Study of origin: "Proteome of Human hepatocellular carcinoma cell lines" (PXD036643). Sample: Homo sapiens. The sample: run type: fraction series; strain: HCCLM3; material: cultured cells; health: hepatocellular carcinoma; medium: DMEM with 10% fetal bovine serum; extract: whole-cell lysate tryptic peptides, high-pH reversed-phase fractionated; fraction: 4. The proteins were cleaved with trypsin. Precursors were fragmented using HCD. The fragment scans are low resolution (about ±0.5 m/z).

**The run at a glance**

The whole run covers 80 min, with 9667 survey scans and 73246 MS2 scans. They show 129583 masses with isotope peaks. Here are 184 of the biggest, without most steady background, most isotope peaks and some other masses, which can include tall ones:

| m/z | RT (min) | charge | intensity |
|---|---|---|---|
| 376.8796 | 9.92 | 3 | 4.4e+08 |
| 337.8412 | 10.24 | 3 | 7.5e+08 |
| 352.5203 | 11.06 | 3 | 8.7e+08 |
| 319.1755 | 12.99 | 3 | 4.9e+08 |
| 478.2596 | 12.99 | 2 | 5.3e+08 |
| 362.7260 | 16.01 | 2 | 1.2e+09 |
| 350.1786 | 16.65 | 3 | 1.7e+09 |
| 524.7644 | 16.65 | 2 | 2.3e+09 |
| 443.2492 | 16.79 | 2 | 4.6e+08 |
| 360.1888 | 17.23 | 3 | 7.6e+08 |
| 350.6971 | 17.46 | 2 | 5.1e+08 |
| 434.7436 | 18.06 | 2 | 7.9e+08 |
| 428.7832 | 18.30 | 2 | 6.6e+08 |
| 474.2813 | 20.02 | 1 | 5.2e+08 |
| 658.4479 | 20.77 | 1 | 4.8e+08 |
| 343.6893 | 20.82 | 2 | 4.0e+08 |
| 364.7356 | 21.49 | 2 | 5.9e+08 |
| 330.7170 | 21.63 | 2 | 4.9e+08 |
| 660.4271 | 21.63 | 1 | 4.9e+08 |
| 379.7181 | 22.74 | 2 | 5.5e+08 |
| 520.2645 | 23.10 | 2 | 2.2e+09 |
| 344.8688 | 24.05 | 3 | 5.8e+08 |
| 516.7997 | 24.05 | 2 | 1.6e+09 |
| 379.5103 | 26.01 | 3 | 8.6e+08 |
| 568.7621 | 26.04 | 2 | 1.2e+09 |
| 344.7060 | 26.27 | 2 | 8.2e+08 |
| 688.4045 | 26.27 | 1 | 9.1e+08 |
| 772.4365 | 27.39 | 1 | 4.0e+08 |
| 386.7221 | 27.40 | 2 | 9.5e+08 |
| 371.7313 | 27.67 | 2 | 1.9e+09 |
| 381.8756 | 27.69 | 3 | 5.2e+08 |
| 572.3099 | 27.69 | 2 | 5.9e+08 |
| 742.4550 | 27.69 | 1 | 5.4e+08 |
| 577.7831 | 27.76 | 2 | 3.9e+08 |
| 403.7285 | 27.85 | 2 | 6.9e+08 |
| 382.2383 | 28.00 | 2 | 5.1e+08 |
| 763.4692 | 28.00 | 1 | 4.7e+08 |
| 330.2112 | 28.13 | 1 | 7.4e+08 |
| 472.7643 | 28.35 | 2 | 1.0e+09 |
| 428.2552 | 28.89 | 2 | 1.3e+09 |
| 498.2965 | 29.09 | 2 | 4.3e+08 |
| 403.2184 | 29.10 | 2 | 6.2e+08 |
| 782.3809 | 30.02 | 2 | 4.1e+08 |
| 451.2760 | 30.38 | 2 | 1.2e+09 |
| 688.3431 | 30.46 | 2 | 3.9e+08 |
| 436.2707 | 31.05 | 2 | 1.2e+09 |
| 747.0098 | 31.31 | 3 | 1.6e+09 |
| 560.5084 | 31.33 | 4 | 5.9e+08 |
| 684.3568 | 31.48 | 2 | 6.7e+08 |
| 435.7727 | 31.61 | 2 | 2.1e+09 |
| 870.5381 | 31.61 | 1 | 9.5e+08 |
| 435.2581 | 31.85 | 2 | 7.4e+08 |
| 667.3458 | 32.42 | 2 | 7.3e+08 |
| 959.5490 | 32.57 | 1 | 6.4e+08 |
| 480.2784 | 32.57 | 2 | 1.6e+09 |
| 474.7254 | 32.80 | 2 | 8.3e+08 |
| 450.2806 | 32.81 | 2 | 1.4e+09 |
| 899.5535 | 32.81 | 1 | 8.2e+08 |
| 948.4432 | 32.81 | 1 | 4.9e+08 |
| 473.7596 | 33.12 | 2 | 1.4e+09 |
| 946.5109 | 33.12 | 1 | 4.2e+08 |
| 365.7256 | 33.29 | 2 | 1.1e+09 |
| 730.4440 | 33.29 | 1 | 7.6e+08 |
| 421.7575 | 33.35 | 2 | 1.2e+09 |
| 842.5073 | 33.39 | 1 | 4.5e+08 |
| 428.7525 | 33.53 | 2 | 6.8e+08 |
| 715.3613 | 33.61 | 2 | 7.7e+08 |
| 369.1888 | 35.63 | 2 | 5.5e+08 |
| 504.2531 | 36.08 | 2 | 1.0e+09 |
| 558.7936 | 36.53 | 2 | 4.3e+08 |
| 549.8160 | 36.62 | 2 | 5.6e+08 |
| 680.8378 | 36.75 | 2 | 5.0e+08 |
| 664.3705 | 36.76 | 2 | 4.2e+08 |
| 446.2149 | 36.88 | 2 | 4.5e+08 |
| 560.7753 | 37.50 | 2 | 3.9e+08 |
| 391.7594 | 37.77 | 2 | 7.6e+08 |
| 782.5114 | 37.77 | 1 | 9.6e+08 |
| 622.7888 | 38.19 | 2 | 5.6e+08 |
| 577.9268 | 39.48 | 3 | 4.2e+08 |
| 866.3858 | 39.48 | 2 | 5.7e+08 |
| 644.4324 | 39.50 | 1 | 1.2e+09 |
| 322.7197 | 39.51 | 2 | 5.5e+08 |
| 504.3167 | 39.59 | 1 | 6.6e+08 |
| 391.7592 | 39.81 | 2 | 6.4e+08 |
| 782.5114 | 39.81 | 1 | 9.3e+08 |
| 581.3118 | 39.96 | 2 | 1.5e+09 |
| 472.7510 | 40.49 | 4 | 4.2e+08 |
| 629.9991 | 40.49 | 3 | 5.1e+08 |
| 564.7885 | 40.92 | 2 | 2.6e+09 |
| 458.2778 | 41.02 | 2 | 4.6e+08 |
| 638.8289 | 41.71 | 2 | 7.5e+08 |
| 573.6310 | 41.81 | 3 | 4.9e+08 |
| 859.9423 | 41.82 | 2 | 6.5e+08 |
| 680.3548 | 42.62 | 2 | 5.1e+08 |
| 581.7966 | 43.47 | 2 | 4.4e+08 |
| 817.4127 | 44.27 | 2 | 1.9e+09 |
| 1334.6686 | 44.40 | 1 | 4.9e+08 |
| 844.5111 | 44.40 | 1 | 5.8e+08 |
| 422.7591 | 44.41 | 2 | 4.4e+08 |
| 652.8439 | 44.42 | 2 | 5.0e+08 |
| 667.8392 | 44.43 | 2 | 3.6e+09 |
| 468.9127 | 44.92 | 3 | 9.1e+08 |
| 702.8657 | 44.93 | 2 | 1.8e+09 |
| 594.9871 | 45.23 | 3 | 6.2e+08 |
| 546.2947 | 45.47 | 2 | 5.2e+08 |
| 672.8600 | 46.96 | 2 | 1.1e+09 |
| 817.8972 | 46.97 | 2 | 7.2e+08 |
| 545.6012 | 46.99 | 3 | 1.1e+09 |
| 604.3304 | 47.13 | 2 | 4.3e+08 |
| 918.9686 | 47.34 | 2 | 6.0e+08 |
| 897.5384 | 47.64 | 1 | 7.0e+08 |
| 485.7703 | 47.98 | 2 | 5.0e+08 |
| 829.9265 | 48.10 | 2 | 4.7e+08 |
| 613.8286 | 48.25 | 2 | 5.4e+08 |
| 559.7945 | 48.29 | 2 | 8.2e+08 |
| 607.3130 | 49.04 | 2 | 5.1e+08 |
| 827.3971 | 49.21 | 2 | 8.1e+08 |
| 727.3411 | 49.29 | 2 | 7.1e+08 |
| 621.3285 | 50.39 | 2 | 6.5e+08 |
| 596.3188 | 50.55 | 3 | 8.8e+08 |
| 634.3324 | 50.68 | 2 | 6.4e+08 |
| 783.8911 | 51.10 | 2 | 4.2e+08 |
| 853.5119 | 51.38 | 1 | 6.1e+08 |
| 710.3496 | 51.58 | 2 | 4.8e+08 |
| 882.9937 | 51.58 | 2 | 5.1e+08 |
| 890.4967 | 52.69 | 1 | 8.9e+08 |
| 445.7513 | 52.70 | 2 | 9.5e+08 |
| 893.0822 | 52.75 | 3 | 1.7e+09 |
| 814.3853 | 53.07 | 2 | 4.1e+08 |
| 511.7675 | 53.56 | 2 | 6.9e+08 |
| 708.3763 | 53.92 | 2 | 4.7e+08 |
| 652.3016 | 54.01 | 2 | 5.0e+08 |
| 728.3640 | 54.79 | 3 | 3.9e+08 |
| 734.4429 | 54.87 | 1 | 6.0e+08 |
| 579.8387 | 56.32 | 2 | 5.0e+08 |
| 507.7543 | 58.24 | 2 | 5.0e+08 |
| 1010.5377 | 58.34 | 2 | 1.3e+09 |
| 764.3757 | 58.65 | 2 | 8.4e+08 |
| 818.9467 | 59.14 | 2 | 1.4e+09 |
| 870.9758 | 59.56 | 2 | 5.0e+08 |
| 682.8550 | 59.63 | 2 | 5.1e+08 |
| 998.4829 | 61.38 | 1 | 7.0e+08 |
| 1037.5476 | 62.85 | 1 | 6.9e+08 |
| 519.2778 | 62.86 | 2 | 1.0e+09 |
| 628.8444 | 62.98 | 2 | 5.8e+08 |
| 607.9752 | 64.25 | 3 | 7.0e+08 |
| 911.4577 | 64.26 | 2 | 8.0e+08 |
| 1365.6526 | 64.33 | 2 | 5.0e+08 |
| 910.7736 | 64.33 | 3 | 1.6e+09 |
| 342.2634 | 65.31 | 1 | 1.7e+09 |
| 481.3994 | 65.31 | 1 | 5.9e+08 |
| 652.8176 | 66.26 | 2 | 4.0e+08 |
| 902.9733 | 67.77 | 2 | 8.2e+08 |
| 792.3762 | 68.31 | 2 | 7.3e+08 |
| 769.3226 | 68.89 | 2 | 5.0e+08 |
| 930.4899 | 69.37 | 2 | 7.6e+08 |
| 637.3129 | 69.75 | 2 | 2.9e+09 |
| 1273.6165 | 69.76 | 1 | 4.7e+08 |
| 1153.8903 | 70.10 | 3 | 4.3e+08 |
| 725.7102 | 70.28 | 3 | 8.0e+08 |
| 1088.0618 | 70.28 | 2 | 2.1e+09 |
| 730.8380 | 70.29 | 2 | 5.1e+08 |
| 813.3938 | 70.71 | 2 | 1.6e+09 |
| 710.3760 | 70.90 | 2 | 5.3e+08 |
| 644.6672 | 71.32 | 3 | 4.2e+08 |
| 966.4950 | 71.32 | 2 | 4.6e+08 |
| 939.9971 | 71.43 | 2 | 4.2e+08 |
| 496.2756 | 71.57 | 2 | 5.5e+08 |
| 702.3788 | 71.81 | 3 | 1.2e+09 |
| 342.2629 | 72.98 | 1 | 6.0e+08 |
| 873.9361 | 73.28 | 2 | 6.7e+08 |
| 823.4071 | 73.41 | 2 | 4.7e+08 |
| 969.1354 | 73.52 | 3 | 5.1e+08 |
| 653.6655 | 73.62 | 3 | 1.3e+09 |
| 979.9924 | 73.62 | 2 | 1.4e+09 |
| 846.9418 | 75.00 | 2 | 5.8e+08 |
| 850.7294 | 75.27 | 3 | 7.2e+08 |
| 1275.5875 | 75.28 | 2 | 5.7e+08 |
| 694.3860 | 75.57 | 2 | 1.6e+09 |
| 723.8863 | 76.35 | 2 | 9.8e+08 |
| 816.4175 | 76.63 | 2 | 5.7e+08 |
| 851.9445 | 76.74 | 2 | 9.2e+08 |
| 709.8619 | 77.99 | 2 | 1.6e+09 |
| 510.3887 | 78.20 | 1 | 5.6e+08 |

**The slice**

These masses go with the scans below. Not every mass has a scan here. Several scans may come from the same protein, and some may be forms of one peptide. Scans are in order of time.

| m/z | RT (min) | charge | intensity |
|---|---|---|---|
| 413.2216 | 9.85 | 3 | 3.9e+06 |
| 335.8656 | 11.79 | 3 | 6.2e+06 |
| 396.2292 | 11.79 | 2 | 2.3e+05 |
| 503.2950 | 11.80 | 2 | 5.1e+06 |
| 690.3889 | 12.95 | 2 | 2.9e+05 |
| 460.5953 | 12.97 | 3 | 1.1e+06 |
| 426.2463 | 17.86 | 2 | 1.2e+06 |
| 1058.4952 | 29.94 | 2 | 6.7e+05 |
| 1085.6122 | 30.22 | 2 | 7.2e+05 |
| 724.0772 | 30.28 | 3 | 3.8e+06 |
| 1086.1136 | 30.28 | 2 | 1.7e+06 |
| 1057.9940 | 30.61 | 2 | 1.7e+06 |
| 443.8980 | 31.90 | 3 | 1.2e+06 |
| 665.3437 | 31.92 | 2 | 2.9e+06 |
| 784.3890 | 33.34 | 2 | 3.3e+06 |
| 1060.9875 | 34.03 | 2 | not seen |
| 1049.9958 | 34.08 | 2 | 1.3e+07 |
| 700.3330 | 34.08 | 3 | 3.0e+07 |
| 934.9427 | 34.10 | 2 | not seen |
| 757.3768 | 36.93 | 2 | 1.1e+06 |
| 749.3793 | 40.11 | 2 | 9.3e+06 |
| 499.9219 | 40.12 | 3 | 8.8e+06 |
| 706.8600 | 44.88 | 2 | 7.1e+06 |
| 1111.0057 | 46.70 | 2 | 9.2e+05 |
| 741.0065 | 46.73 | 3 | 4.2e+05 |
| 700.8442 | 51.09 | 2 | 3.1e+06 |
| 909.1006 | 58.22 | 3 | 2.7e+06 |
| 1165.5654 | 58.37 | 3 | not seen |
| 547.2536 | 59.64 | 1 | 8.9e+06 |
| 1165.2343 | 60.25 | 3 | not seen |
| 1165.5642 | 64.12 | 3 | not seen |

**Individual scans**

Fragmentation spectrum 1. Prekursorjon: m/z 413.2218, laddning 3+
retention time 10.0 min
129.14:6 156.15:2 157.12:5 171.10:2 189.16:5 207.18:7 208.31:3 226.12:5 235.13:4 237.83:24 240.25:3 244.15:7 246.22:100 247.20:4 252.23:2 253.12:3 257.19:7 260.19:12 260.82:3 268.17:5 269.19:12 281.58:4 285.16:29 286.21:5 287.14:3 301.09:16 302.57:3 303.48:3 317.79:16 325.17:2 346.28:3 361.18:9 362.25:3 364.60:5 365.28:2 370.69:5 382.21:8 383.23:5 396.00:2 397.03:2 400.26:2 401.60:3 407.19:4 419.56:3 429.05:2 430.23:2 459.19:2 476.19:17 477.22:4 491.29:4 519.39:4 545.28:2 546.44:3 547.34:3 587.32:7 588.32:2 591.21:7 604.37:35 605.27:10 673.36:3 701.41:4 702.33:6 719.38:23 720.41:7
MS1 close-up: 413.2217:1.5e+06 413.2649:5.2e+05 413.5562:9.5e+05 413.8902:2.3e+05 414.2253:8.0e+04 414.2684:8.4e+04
Peak labels: y5 (604.37), b2 (285.16), y6 (719.38), b5 2+ (317.79), b4 2+ (260.19), y5 13C (605.27), y9 3+ (361.18), b3 (382.21), y6 13C (720.41), y2 (244.15), a2 (257.19), b2-NH3 (268.17), y4 (547.34), y3 (400.26)
ID: RQPHN[Deamidated]GFRPK (high, 99%)

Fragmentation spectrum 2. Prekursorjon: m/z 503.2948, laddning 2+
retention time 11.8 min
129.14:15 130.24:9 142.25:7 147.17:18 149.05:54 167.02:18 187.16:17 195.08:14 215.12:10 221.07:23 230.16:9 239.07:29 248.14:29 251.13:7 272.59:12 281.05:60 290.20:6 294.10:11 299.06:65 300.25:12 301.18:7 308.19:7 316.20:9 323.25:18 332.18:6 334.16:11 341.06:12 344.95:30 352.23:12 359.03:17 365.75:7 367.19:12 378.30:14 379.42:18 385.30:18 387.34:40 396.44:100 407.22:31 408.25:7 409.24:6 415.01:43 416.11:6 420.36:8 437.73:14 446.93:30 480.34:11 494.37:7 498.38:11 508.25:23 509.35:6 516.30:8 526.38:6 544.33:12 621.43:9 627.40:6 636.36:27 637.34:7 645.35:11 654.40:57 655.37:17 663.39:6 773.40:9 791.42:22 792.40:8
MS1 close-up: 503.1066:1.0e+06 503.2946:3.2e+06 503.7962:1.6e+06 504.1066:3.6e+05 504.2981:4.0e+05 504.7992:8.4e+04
Peak labels: y7 2+ (396.44), y5 2+ (299.06), y6 (654.40), y7-H2O 2+ (387.34), y8 2+ (446.93), y2 (248.14), y6-H2O (636.36), b5 (508.25), y7 (791.42), y3 (385.30), y1 (147.17), a2 (187.16), y6 13C (655.37), y1-H2O (129.14), y3-H2O (367.19), b3 (352.23), y4 (498.38), y4-H2O or a5 (480.34), b3-H2O (334.16), b2 (215.12), y2-H2O (230.16), b6 (621.43), y7-H2O (773.40), y7 13C (792.40), prec-H2O 2+ (494.37), b4 (409.24), y5-H2O 2+ (290.20), b5 13C (509.35)
ID: LTHGVLHTK (high, 99%)

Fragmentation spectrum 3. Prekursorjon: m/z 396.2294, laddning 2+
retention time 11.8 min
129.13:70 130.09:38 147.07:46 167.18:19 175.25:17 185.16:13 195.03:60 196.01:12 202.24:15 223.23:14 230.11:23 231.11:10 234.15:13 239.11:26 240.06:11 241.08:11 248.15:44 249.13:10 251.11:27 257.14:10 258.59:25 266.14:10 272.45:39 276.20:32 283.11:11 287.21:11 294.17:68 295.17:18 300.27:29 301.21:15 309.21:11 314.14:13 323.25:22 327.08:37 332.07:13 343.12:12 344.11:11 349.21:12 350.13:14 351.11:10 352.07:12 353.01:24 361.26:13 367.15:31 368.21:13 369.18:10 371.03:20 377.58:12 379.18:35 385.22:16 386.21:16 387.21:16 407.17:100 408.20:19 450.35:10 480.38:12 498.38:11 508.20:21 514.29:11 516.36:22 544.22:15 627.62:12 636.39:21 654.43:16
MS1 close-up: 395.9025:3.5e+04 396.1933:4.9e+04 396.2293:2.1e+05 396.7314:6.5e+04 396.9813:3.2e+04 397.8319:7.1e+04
Against scan 2, the neutral mass is about 214.13 Da lighter. The two peak together, so the shorter may have broken off the longer in the ion source. Shared peaks include scan 2's y1, y2, y3, y4 and y6. Shifted by that mass: that scan's b4 to 195.03 (b2 here), b5 to 294.17 (b3 here), b6 to 407.17 (b4 here).
Peak labels: b4 (407.17), y1-H2O (129.13), b3 (294.17), b2 (195.03), y1 (147.07), y2 (248.15), b3-H2O (276.20), y2-H2O (230.11), y6-H2O (636.39), b4 13C (408.20), y6 (654.43), y3 (385.22), b5 (544.22), y4 (498.38), a3 (266.14)
ID: HGVLHTK (high, 99%)

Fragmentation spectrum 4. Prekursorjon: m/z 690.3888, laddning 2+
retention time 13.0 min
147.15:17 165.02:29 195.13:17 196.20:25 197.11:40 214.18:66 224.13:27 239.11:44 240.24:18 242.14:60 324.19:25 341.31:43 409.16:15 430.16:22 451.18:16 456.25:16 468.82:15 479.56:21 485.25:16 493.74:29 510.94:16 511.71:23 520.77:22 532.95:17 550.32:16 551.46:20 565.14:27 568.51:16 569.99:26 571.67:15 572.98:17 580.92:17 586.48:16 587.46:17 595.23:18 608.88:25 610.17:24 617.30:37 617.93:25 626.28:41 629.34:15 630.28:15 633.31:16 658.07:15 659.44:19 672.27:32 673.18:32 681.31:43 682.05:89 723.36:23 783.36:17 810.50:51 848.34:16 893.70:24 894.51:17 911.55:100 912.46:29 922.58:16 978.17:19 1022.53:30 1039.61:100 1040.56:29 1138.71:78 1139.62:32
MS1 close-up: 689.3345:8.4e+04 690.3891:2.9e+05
Peak labels: y8 (911.55), y9 (1039.61), y10 (1138.71), a2 (214.18), b2 (242.14), y7 (810.50), b3 (341.31), prec-H2O 2+ (681.31), y11 2+ (626.28), b11 2+ or y11-H2O 2+ (617.30), y10 13C (1139.62), y9-NH3 (1022.53), y9 13C (1040.56), y8 13C (912.46), b2-H2O (224.13), y10 2+ (569.99), b3-NH3 (324.19), y6 (723.36), y4 (430.16), y1 (147.15), y5 (586.48), a8 (922.58), y8 2+ (456.25)
ID: QLVQTSHRPVSK (high, 99%)

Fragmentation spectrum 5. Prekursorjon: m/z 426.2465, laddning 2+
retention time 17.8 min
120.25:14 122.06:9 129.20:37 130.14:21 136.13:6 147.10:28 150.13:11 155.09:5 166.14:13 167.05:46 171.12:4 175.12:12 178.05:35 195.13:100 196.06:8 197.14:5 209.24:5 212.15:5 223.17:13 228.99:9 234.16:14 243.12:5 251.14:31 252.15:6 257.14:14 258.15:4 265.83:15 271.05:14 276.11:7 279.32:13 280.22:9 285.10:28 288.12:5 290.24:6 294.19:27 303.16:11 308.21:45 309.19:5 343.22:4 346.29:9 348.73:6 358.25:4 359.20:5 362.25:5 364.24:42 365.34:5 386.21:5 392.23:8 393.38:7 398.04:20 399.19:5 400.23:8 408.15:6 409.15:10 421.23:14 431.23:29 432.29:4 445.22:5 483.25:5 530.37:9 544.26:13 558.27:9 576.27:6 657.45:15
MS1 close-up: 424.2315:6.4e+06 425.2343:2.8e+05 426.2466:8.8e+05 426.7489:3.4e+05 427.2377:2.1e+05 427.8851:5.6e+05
Peak labels: b2 (195.13), a2 (167.05), b3 (308.21), y1-H2O (129.20), y3 (431.23), y1 (147.10), y2 (294.19), y5 (657.45), b4 (421.23), y4 (544.26), a5 (530.37), b5 (558.27), b3-H2O (290.24), y3 13C (432.29)
ID: GHIIHFK (high, 99%)

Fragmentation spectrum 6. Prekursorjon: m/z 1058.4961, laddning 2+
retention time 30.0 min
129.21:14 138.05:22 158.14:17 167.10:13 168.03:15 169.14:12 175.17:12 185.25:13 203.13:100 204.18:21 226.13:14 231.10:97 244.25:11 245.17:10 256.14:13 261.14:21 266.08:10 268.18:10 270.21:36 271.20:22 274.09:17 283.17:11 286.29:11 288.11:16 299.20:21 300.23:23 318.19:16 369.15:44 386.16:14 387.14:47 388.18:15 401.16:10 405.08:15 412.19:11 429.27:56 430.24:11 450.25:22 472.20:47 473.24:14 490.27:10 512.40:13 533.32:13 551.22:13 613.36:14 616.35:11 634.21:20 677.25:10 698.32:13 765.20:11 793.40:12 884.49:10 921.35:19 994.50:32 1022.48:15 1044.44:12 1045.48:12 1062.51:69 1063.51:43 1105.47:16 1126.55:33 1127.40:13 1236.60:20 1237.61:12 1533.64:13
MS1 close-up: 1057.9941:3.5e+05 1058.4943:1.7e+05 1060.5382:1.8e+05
Peak labels: a2 (203.13), b2 (231.10), y4 (429.27), b4-H2O (387.14), y10 (1126.55), b3-H2O (300.23), y2 (261.14), b3 (318.19), b4 (405.08), b4-H2O 13C (388.18), y1-H2O (129.21), y10 13C (1127.40), y4 13C (430.24), y4-NH3 (412.19), a5 (490.27), y6 (677.25)
ID: MVSSLPSTADPSHQTM[Oxidation]PANK as its M+1 isotope (fairly high, 90%)

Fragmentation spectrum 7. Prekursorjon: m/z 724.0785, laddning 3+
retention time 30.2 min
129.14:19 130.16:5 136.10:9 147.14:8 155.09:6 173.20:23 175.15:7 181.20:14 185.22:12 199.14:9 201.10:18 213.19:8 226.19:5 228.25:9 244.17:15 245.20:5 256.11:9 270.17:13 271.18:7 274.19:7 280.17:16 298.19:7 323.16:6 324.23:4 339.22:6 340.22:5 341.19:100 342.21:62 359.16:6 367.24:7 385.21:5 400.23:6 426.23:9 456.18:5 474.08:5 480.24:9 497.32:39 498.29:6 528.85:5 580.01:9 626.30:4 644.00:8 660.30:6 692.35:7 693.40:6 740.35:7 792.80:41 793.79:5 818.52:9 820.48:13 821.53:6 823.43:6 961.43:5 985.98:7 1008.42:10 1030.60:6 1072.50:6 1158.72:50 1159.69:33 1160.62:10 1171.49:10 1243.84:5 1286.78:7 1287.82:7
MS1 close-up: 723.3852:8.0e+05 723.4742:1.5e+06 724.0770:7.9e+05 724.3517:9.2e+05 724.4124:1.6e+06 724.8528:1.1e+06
Peak labels: y3 (341.19), y10 (1158.72), y14 2+ (792.80), y10 13C (1159.69), a2 (173.20), y1-H2O (129.14), b2 (201.10), y2 (244.17), y7 (820.48), y10 2+ (580.01), y11 2+ (644.00), y1 (147.14), y11 (1286.78), y11 13C (1287.82), y3-H2O (323.16), y7 13C (821.53), b4 (359.16), b5 (474.08), y2-H2O (226.19), b5-H2O (456.18)
ID: AEGTDIPTVKPLKPRPEPPK (high, 99%)

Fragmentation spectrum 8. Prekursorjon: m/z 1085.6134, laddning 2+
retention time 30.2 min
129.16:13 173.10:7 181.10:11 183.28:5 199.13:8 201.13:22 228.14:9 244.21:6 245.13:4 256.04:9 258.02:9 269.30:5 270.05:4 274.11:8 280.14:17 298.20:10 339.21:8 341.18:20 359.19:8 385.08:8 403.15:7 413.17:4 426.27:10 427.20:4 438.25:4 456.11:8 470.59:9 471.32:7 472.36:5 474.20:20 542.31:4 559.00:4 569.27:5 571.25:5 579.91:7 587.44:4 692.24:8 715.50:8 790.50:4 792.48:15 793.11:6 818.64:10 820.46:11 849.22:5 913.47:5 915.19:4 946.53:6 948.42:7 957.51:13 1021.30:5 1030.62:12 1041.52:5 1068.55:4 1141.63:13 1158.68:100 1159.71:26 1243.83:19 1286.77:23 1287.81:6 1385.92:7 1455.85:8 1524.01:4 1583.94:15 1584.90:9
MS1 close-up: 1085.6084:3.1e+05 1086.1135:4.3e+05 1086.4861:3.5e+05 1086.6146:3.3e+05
The same neutral mass as scan 7, at another charge and at about the same time. The peaks in common include that scan's b5, y2, y3, y7, y10, y10 2+, y11 and y14 2+.
Peak labels: y10 (1158.68), y10 13C (1159.71), y11 (1286.77), b2 (201.13), y3 (341.18), b5 (474.20), y14 (1583.94), y14 2+ (792.48), y17 2+ (957.51), y10-NH3 (1141.63), y1-H2O (129.16), y7 (820.46), y14 13C (1584.90), b3 (258.02), b5-H2O (456.11), b4 (359.19), y12 (1385.92), y10 2+ (579.91), a2 (173.10), y2 (244.21), y11 13C (1287.81), b6-H2O (569.27), y15 2+ (849.22), b6 (587.44)
ID: AEGTDIPTVKPLKPRPEPPK (high, 99%)

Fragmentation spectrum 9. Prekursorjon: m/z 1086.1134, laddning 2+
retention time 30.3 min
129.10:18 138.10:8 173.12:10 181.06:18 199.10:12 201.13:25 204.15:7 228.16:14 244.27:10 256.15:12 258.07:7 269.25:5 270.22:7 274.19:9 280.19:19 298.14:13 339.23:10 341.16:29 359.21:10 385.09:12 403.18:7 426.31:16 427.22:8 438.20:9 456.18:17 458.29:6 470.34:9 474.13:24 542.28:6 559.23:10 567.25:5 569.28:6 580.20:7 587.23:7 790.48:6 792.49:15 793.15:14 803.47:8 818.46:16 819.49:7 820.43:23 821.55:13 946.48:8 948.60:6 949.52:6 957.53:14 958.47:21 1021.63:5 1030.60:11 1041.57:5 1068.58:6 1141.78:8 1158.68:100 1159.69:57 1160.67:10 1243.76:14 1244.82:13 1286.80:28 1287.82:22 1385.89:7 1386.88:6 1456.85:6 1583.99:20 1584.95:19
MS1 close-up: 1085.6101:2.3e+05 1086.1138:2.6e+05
Peak labels: y10 (1158.68), y10 13C (1159.69), y3 or b4-H2O (341.16), y11 (1286.80), b2 (201.13), b5 (474.13), y7 (820.43), y11 13C (1287.82), y14 (1583.99), y14 13C (1584.95), y1-H2O (129.10), b5-H2O (456.18), y14 2+ (792.49), y17 2+ (957.53), y7 13C (821.55), a2 (173.12), y2 (244.27), a6 (559.23), b4 (359.21), y4 (470.34), y7-NH3 (803.47), y10-NH3 (1141.78), b6 (587.23), b3 (258.07), y12 (1385.89), b6-H2O (569.28), y8 (948.60), y12 13C (1386.88), y5 (567.25)
ID: AEGTDIPTVKPLKPRPEPPK as its M+1 isotope (high, 99%)

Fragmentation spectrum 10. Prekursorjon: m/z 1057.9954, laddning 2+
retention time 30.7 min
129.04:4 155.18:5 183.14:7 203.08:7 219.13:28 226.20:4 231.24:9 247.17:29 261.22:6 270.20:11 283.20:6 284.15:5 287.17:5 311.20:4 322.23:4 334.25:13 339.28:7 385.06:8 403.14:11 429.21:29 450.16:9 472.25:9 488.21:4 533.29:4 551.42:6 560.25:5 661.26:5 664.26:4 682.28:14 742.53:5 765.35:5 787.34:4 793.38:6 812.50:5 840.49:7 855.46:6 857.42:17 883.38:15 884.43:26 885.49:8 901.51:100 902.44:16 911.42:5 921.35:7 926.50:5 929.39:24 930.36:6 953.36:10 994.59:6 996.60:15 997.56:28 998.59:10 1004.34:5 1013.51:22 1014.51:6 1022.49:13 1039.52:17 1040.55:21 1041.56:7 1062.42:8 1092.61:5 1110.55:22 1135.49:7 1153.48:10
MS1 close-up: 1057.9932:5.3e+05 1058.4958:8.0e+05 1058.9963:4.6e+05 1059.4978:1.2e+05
Peak labels: y4 (429.21), b2 (247.17), a2 (219.13), y9 (1013.51), y10 (1110.55), b3 (334.25), b4-H2O (403.14), y9 13C (1014.51), y2 (261.22), y8 (926.50), y6 (661.26), y5 (560.25), y10-H2O (1092.61), y1-H2O (129.04)
ID: M[Oxidation]VSSLPSTADPSHQTMPANK (high, 99%)

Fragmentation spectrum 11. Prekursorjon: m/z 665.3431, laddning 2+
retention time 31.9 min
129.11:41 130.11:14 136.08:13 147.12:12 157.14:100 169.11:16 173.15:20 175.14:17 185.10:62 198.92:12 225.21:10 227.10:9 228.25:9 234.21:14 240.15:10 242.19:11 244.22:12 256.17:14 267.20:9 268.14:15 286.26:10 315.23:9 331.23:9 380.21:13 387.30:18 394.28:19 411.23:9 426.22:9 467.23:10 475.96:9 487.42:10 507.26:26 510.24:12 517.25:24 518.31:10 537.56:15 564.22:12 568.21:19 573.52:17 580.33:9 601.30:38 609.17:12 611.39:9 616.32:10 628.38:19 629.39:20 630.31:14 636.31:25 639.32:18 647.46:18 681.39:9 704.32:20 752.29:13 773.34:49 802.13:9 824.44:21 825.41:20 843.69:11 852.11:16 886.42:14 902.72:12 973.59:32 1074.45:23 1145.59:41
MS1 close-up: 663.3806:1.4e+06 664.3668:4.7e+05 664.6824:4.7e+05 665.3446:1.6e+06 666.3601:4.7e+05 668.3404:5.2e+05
Peak labels: a2 (157.14), b2 (185.10), y6 (773.34), y10 (1145.59), y1-H2O (129.11), y8 (973.59), y4 (507.26), y5 (636.31), y9 (1074.45), y3 (394.28), y6 2+ (387.30), y10 2+ (573.52), y7 (886.42), y2 (234.21), b3 (256.17), y1 (147.12), y8 2+ (487.42), b5-H2O (426.22), a3 (228.25)
ID: AIATSLHEIC[Carbamidomethyl]SK (high, 99%)

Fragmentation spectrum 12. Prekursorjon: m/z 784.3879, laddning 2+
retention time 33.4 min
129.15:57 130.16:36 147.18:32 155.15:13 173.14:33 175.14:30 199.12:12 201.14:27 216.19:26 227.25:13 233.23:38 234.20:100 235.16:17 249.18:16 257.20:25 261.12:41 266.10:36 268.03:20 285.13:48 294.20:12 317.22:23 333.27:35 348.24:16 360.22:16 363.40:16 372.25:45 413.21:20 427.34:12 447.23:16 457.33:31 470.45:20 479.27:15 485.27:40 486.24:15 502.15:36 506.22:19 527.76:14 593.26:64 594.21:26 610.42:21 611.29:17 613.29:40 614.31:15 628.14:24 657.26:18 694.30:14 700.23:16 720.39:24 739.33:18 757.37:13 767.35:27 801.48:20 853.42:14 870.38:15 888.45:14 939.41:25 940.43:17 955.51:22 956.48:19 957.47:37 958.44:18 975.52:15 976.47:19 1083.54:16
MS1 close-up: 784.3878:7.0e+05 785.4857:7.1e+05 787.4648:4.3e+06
Peak labels: y2 (234.20), y5 (593.26), y1-H2O (129.15), b5 (613.29), b4 (485.27), b9-H2O (957.47), y3 (333.27), a2 (173.14), y1 (147.18), b2 (201.14), y7 (767.35), y2-H2O (216.19), y5 13C (594.21), y9 (955.51), b7 (801.48), b3 (348.24), y10 (1083.54), b6 (700.23), b9 (975.52), b5 13C (614.31), b8-H2O (870.38), b4 13C (486.24), y4-NH3 (479.27), b8 (888.45)
ID: SLFHQSTSSPYVSK (high, 99%)

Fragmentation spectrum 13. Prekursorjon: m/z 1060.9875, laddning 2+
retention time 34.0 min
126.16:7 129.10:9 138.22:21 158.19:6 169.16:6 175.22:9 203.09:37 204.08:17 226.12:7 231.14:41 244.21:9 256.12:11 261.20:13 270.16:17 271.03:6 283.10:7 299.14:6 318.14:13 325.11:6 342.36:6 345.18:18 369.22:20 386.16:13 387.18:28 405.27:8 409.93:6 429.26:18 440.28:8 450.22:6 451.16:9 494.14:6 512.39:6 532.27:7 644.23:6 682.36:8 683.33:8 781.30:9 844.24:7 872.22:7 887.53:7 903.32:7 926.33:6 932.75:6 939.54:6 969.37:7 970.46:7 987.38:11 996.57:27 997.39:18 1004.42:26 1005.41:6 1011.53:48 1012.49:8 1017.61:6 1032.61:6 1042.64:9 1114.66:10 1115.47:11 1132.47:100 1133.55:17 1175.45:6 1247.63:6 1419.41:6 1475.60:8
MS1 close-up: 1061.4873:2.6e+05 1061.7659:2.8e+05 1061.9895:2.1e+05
Relative to scan 10, this peptide measures about 5.98 Da heavier. Shared peaks include scan 10's y2, y4 and y8.
Peak labels: b10 (1011.53), b2 (231.14), a2 (203.09), b4-H2O (387.18), y9-NH3 (996.57), y4 (429.26), y9-NH3 13C (997.39), b3 (318.14), y2 (261.20), y1-H2O (129.10), y2-NH3 (244.21), b15 2+ (781.30), b4 (405.27), b10 13C (1012.49), y8 (926.33), y6-NH3 (644.23), y11 (1247.63)
ID: MVSSLPSTADPSHQTMPANK, carrying a sodium ion in place of a proton (+21.982 Da) at an undetermined site (fairly high, 90%)

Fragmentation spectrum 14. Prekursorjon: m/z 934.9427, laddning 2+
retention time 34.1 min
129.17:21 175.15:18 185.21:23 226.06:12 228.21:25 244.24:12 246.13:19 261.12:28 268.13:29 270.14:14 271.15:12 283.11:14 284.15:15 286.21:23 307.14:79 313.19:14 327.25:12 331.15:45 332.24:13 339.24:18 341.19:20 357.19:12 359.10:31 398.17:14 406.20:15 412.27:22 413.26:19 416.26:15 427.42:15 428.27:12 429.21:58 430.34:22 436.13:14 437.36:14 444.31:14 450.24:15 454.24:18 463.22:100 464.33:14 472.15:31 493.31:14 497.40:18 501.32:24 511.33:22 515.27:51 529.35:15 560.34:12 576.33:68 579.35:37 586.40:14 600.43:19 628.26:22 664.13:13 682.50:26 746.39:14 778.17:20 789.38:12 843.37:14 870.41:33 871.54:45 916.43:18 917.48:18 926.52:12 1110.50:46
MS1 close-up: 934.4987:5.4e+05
Compared with scan 10, this peptide measures about 246.11 Da lighter. Recurring here: that scan's y2, y4, y5 and y10.
Peak labels: y4 (429.21), y10 (1110.50), b5 (472.15), y2 (261.12), y4 13C (430.34), y4-NH3 (412.27), b2 (175.15), b5-H2O (454.24), b3-H2O (270.14), a5 (444.31), a4 (357.19), y5 (560.34), y7 (789.38)
ID: SSLPSTADPSHQTMPANK (fairly high, 90%)

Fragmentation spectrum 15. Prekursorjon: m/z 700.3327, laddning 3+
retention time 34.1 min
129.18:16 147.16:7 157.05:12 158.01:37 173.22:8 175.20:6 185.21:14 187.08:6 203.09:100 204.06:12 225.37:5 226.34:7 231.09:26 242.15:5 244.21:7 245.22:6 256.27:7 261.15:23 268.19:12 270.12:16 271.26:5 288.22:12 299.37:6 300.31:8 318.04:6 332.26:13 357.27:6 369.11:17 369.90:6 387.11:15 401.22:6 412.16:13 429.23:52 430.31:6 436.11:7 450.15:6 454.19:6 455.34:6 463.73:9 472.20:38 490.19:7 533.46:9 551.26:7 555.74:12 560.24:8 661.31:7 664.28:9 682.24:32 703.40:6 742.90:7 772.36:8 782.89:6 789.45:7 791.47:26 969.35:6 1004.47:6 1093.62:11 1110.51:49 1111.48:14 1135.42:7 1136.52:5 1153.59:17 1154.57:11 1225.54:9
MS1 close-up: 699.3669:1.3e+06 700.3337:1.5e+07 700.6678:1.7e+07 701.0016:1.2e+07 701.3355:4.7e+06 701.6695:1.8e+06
Compared with scan 10, the neutral mass is about 16.00 Da lighter. Recurring here: that scan's y2, y4, y5, y6 and y10. Shifted by that mass: that scan's b2 to 231.09, b3 to 318.04.
Peak labels: a2 (203.09), y4 (429.23), y10 (1110.51), b2 (231.09), y15 2+ (791.47), y2 (261.15), y1-H2O (129.18), b4-H2O (387.11), y10 13C (1111.48), y4-NH3 (412.16), y3 (332.26), y10 2+ (555.74), y8 2+ (463.73), y11 (1225.54), y5 (560.24), y7-NH3 (772.36), y6 (661.31), y2-NH3 (244.21), y7 (789.45), y1 (147.16), y14 2+ (742.90), y4 13C (430.31), b3 (318.04)
ID: MVSSLPSTADPSHQTMPANK (high, 99%)

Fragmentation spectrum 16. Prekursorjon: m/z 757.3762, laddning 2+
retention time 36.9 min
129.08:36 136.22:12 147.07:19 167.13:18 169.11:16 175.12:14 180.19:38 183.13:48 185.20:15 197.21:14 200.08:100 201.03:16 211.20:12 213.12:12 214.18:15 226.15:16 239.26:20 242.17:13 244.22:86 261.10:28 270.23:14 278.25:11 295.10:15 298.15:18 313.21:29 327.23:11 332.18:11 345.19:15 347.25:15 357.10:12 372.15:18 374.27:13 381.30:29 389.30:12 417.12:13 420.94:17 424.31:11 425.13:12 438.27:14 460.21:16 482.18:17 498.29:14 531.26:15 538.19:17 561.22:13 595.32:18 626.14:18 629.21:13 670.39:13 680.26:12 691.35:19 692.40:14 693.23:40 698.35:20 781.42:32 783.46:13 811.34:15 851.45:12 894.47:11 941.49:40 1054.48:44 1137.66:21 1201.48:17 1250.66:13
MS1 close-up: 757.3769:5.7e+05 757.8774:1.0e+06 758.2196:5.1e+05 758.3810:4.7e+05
Peak labels: b2 (200.08), y2 (244.22), b2-NH3 (183.13), y9 (1054.48), y8 (941.49), y1-H2O (129.08), y7 (781.42), y3 (381.30), b3 (313.21), y1 (147.07), y5 (595.32), y4 (482.18), y10 (1201.48), y2-H2O (226.15), b4 (460.21), b3-H2O (295.10)
ID: AQIM[Oxidation]LC[Carbamidomethyl]GEITHPK (high, 99%)

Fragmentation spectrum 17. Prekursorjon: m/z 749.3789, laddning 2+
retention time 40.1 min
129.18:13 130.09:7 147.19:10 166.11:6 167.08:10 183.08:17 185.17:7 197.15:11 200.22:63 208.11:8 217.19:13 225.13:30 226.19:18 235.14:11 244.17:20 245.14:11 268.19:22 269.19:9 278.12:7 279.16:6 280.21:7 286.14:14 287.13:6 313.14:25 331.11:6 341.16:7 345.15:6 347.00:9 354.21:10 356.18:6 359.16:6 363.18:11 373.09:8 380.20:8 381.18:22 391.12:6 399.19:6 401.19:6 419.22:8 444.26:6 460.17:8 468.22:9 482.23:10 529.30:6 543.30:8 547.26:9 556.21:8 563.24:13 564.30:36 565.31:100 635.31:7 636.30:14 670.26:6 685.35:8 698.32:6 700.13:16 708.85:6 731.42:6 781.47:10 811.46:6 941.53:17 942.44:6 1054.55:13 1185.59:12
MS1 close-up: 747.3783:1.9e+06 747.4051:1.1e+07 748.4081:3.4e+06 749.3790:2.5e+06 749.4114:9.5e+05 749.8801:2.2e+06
Relative to scan 16, the neutral mass is about 15.99 Da lighter. Recurring here: scan 16's b3, y1, y2, y3, y4, y7, y8 and y9. Moved by the same mass: scan 16's b4 to 444.26, y10 to 1185.59.
Peak labels: b2 (200.22), b3 (313.14), y3 (381.18), y2 (244.17), b2-NH3 (183.08), y8 (941.53), y9 (1054.55), y1-H2O (129.18), y10 (1185.59), y3-H2O or y6 2+ (363.18), y1 (147.19), y4 (482.23), y7 (781.47), b4 (444.26), a5 (529.30), y8 13C (942.44)
ID: AQIMLC[Carbamidomethyl]GEITHPK (high, 99%)

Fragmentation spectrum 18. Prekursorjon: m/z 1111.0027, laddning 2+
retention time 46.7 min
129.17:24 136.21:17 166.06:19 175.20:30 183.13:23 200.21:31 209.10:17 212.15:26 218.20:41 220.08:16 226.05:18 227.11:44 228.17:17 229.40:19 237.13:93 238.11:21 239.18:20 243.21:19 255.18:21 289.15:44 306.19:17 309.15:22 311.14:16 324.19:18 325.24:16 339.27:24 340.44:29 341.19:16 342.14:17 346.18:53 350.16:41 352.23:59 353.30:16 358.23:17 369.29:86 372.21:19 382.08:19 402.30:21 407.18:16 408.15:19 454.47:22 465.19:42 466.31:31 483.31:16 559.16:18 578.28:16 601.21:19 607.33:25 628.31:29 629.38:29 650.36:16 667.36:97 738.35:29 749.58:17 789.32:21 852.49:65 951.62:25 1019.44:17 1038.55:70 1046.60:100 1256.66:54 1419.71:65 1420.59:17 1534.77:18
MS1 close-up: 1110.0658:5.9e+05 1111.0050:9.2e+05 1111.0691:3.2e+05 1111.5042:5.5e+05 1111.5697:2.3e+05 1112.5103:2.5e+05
Peak labels: y6 (667.36), y3 (369.29), y10 (1038.55), y8 (852.49), y13 (1419.71), y3-NH3 (352.23), y12 (1256.66), b3 (346.18), b2 (218.20), y1 (175.20), y7 (738.35), y9 (951.62), y2-NH3 (255.18), y14 (1534.77), b5 (559.16), y13 13C (1420.59), immonium Y (136.21), y6-NH3 (650.36), y4 (483.31), y3-NH3 13C (353.30)
ID: GC[Carbamidomethyl]QVNQDYFASVNAPSNPPR (high, 99%)

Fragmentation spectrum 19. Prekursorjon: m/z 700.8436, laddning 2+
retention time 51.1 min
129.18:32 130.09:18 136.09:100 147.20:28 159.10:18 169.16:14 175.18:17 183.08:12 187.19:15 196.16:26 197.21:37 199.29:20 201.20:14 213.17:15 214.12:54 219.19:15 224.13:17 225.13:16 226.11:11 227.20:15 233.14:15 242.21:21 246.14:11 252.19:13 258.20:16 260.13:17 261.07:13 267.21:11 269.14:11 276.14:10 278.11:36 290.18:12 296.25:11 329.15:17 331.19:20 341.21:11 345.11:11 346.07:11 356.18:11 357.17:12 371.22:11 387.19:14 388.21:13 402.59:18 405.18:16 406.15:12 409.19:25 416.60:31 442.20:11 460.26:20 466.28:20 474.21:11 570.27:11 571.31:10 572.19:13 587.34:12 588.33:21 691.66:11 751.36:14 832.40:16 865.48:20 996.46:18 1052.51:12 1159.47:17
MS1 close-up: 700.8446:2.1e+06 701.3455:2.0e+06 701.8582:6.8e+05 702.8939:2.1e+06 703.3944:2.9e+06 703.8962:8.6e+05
Peak labels: immonium Y (136.09), a2 (214.12), y1-H2O (129.18), y1 (147.20), y5 (588.33), b2 or y2-H2O (242.21), y3 (331.19), y4 (460.26), y7 (865.48), y8 (996.46), y9 (1159.47), y2 (260.13), b2-H2O (224.13), b3 (405.18), b3-H2O (387.19), y6 (751.36), b8-H2O (1052.51), y4-H2O (442.20), y5-H2O (570.27)
ID: QLYMNYQEALK (high, 99%)

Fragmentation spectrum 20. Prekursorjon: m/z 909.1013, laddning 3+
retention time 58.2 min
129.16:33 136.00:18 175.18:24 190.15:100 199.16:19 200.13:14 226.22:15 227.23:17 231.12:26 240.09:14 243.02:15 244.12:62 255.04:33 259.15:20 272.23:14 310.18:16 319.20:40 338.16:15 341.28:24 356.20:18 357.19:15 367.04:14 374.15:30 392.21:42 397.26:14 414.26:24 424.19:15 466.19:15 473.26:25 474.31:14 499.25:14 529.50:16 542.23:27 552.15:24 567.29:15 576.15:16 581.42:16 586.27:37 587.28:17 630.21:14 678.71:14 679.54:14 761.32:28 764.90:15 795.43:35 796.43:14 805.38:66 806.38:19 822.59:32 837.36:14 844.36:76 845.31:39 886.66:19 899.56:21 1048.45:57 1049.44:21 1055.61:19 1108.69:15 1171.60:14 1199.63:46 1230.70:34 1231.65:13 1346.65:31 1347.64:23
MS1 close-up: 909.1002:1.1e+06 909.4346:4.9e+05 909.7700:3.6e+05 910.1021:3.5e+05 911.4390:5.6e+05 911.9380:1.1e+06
Peak labels: b4 2+ (244.12), y3-NH3 (392.21), b6 2+ (374.15), b9 2+ (542.23), y1 (175.18), immonium Y (136.00), y2 (338.16)
ID: KGYHC[Carbamidomethyl]TAHKEVGPGPGGGGSGIN[Deamidated]PAYR (very low, 20%); KGYHC[Carbamidomethyl]TAHKEVGPGPGGGGSGINPAYR as its M+1 isotope (very low, 20%)
A deamidated peptide is hard to tell from a heavier isotope of the unmodified one.

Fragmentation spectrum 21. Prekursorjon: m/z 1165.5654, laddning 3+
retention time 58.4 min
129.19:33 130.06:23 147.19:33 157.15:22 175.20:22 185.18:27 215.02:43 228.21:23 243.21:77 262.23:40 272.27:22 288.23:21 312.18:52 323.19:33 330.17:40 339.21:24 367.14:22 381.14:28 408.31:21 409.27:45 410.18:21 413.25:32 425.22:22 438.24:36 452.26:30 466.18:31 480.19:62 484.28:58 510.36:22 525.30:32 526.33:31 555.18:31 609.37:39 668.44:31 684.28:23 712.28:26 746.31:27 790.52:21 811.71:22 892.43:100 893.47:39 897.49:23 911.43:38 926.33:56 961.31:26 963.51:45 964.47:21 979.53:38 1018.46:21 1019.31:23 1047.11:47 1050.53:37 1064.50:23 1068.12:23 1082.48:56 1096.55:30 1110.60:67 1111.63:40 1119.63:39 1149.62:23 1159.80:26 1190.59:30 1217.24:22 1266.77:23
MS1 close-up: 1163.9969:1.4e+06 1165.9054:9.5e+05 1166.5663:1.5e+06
Peak labels: y8 (892.43), b2 (243.21), b10 (1110.60), y4 (480.19), b3-H2O (312.18), b20 2+ (1047.11), y3 (409.27), y9 (963.51), b3 (330.17), y2 (262.23), b10 13C (1111.63), y8 13C (893.47), y5 (609.37), y11 (1119.63), b17 2+ (911.43), y1 (147.19), y1-H2O (129.19), y12 or b11-NH3 (1190.59), prec-H2O 3+ (1159.80), b18 2+ (961.31), b25 2+ (1266.77), b4-H2O (425.22), b24 2+ (1217.24), b19 2+ or y30 3+ (1018.46), y9 13C (964.47)
ID: LESLSAESHRPPGNC[Carbamidomethyl]GEVN[Deamidated]GVIAGVAPSVEAFDK (fairly high, 85%); LESLSAESHRPPGN[Deamidated]C[Carbamidomethyl]GEVNGVIAGVAPSVEAFDK (very low, 10%)
Same sequence; the site is what is uncertain.

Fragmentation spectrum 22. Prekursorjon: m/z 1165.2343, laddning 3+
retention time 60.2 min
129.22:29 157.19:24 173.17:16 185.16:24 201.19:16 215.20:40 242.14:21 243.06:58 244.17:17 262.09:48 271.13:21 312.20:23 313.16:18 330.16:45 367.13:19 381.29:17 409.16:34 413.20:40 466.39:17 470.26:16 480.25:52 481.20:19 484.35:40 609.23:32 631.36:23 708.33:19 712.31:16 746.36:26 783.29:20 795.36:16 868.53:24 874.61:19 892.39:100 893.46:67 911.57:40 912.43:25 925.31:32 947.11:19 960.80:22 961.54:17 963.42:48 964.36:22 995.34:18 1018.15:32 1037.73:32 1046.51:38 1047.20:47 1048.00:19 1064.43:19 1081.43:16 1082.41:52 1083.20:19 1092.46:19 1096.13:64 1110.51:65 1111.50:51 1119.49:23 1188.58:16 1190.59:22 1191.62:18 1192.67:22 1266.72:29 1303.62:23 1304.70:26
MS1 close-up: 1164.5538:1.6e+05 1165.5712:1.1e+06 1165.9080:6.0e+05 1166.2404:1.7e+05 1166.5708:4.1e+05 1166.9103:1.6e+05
Relative to scan 21, the neutral mass is about 0.99 Da lighter. Recurring here: scan 21's b17 2+, y2, y3, y4, y5, y8, y9 and y11.
Peak labels: y8 (892.39), y8 13C (893.46), b10 (1110.51), b21 2+ (1096.13), b2 (243.06), y4 (480.25), b10 13C (1111.50), y2 (262.09), y9 (963.42), b3 (330.16), b17 2+ (911.57), a2 (215.20), b20 2+ (1046.51), y3 (409.16), b19 2+ (1018.15), y5 (609.23), b12 (1304.70), y11 (1119.49), y13 (1303.62), b3-H2O (312.20), y9 13C (964.36), y12 (1190.59), y24 2+ (1192.67), b18 2+ (960.80), b10-H2O (1092.46), y6 (708.33), y4 13C (481.20), y12 13C (1191.62), y7 (795.36), b7-H2O (712.31)
ID: LESLSAESHRPPGNC[Carbamidomethyl]GEVNGVIAGVAPSVEAFDK (high, 99%)

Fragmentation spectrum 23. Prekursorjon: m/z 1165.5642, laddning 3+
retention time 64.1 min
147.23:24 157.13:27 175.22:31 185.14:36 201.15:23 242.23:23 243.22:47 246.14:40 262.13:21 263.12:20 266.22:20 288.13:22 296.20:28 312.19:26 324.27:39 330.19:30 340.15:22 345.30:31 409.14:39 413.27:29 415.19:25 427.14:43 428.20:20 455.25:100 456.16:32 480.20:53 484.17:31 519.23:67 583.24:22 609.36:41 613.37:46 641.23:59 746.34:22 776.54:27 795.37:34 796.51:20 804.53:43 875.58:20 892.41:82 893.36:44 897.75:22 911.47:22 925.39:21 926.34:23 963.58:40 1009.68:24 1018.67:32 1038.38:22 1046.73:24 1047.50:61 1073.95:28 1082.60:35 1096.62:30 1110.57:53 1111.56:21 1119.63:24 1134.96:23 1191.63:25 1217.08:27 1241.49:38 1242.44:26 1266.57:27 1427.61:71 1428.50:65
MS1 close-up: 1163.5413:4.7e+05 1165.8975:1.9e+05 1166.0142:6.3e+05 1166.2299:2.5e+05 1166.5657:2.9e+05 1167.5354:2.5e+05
Same precursor as scan 21, but 6 min later. Shared peaks include that scan's y1, y2, y3, y4, y5, y8, y9 and y11.
Peak labels: y8 (892.41), b18 3+ (641.23), y4 (480.20), b10 (1110.57), b2 (243.22), y8 13C (893.36), y5 (609.36), y9 (963.58), y3 (409.14), y7 (795.37), b19 2+ (1018.67), b3 (330.19), b25 2+ (1266.57), b24 2+ (1217.08), b3-H2O (312.19), a4 (415.19), y1 (147.23), y11 (1119.63), b19-H2O 2+ (1009.68), b6-H2O (583.24), b17 2+ (911.47), b10 13C (1111.56), y2 (262.13), y7 13C (796.51)
ID: LESLSAESHRPPGNC[Carbamidomethyl]GEVN[Deamidated]GVIAGVAPSVEAFDK (fairly high, 90%); LESLSAESHRPPGN[Deamidated]C[Carbamidomethyl]GEVNGVIAGVAPSVEAFDK (very low, 5%)
Same sequence; the site is what is uncertain.

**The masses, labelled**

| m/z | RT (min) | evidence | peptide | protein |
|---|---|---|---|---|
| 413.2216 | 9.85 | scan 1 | RQPHN[Deamidated]GFRPK | SPATS2L |
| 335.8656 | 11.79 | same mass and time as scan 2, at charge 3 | LTHGVLHTK | PLD3 |
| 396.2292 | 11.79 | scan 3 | HGVLHTK | PLD3 |
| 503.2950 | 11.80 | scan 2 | LTHGVLHTK | PLD3 |
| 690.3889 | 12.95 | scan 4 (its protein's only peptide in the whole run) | QLVQTSHRPVSK | RELT (rests on one peptide) |
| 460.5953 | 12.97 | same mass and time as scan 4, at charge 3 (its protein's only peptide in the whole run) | QLVQTSHRPVSK | RELT (rests on one peptide) |
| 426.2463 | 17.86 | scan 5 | GHIIHFK | MAP3K20 |
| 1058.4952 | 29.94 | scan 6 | MVSSLPSTADPSHQTM[Oxidation]PANK as its M+1 isotope | SPATS2L |
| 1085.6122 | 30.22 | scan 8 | AEGTDIPTVKPLKPRPEPPK | ZC2HC1A |
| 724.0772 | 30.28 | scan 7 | AEGTDIPTVKPLKPRPEPPK | ZC2HC1A |
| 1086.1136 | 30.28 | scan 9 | AEGTDIPTVKPLKPRPEPPK as its M+1 isotope | ZC2HC1A |
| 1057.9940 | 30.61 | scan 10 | M[Oxidation]VSSLPSTADPSHQTMPANK | SPATS2L |
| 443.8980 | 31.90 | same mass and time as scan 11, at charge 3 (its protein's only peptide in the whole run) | AIATSLHEIC[Carbamidomethyl]SK | APBB2 (rests on one peptide) |
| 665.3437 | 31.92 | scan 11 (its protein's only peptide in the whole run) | AIATSLHEIC[Carbamidomethyl]SK | APBB2 (rests on one peptide) |
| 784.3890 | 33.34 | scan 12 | SLFHQSTSSPYVSK | SYTL2 |
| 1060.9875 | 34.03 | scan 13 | MVSSLPSTADPSHQTMPANK plus a sodium ion in place of a proton (+21.982 Da), site not determined | SPATS2L |
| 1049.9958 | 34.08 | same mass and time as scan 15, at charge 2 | MVSSLPSTADPSHQTMPANK | SPATS2L |
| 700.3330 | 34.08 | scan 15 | MVSSLPSTADPSHQTMPANK | SPATS2L |
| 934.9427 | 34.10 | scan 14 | SSLPSTADPSHQTMPANK | SPATS2L |
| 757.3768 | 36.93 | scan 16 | AQIM[Oxidation]LC[Carbamidomethyl]GEITHPK | SPATS2L |
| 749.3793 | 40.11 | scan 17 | AQIMLC[Carbamidomethyl]GEITHPK | SPATS2L |
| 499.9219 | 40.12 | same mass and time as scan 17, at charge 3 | AQIMLC[Carbamidomethyl]GEITHPK | SPATS2L |
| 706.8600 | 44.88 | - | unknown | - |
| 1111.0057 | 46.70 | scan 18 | GC[Carbamidomethyl]QVNQDYFASVNAPSNPPR | USO1 |
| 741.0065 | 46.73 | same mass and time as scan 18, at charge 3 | GC[Carbamidomethyl]QVNQDYFASVNAPSNPPR | USO1 |
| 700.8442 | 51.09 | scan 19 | QLYMNYQEALK | RAPH1 |
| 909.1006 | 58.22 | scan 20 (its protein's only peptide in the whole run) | KGYHC[Carbamidomethyl]TAHKEVGPGPGGGGSGIN[Deamidated]PAYR (only a guess) | RELT, if the peptide is right (rests on one peptide) |
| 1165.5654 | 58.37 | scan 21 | LESLSAESHRPPGNC[Carbamidomethyl]GEVN[Deamidated]GVIAGVAPSVEAFDK (site uncertain) | CAP2 |
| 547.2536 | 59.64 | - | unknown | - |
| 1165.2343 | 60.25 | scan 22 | LESLSAESHRPPGNC[Carbamidomethyl]GEVNGVIAGVAPSVEAFDK | CAP2 |
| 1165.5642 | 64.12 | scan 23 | LESLSAESHRPPGNC[Carbamidomethyl]GEVN[Deamidated]GVIAGVAPSVEAFDK (site uncertain) | CAP2 |

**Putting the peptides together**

- Scans 1, 6, 10, 13, 14, 15, 16 and 17: 4 peptides of SPATS2-like protein (SPATS2L, Q9NUQ6). These scans cover residues 346-358, 407-426 and 473-482 of its 558 residues.
- Scans 2 and 3: 2 peptides of 5'-3' exonuclease PLD3 (PLD3, Q8IV08). These scans cover residues 195-203 of its 490 residues.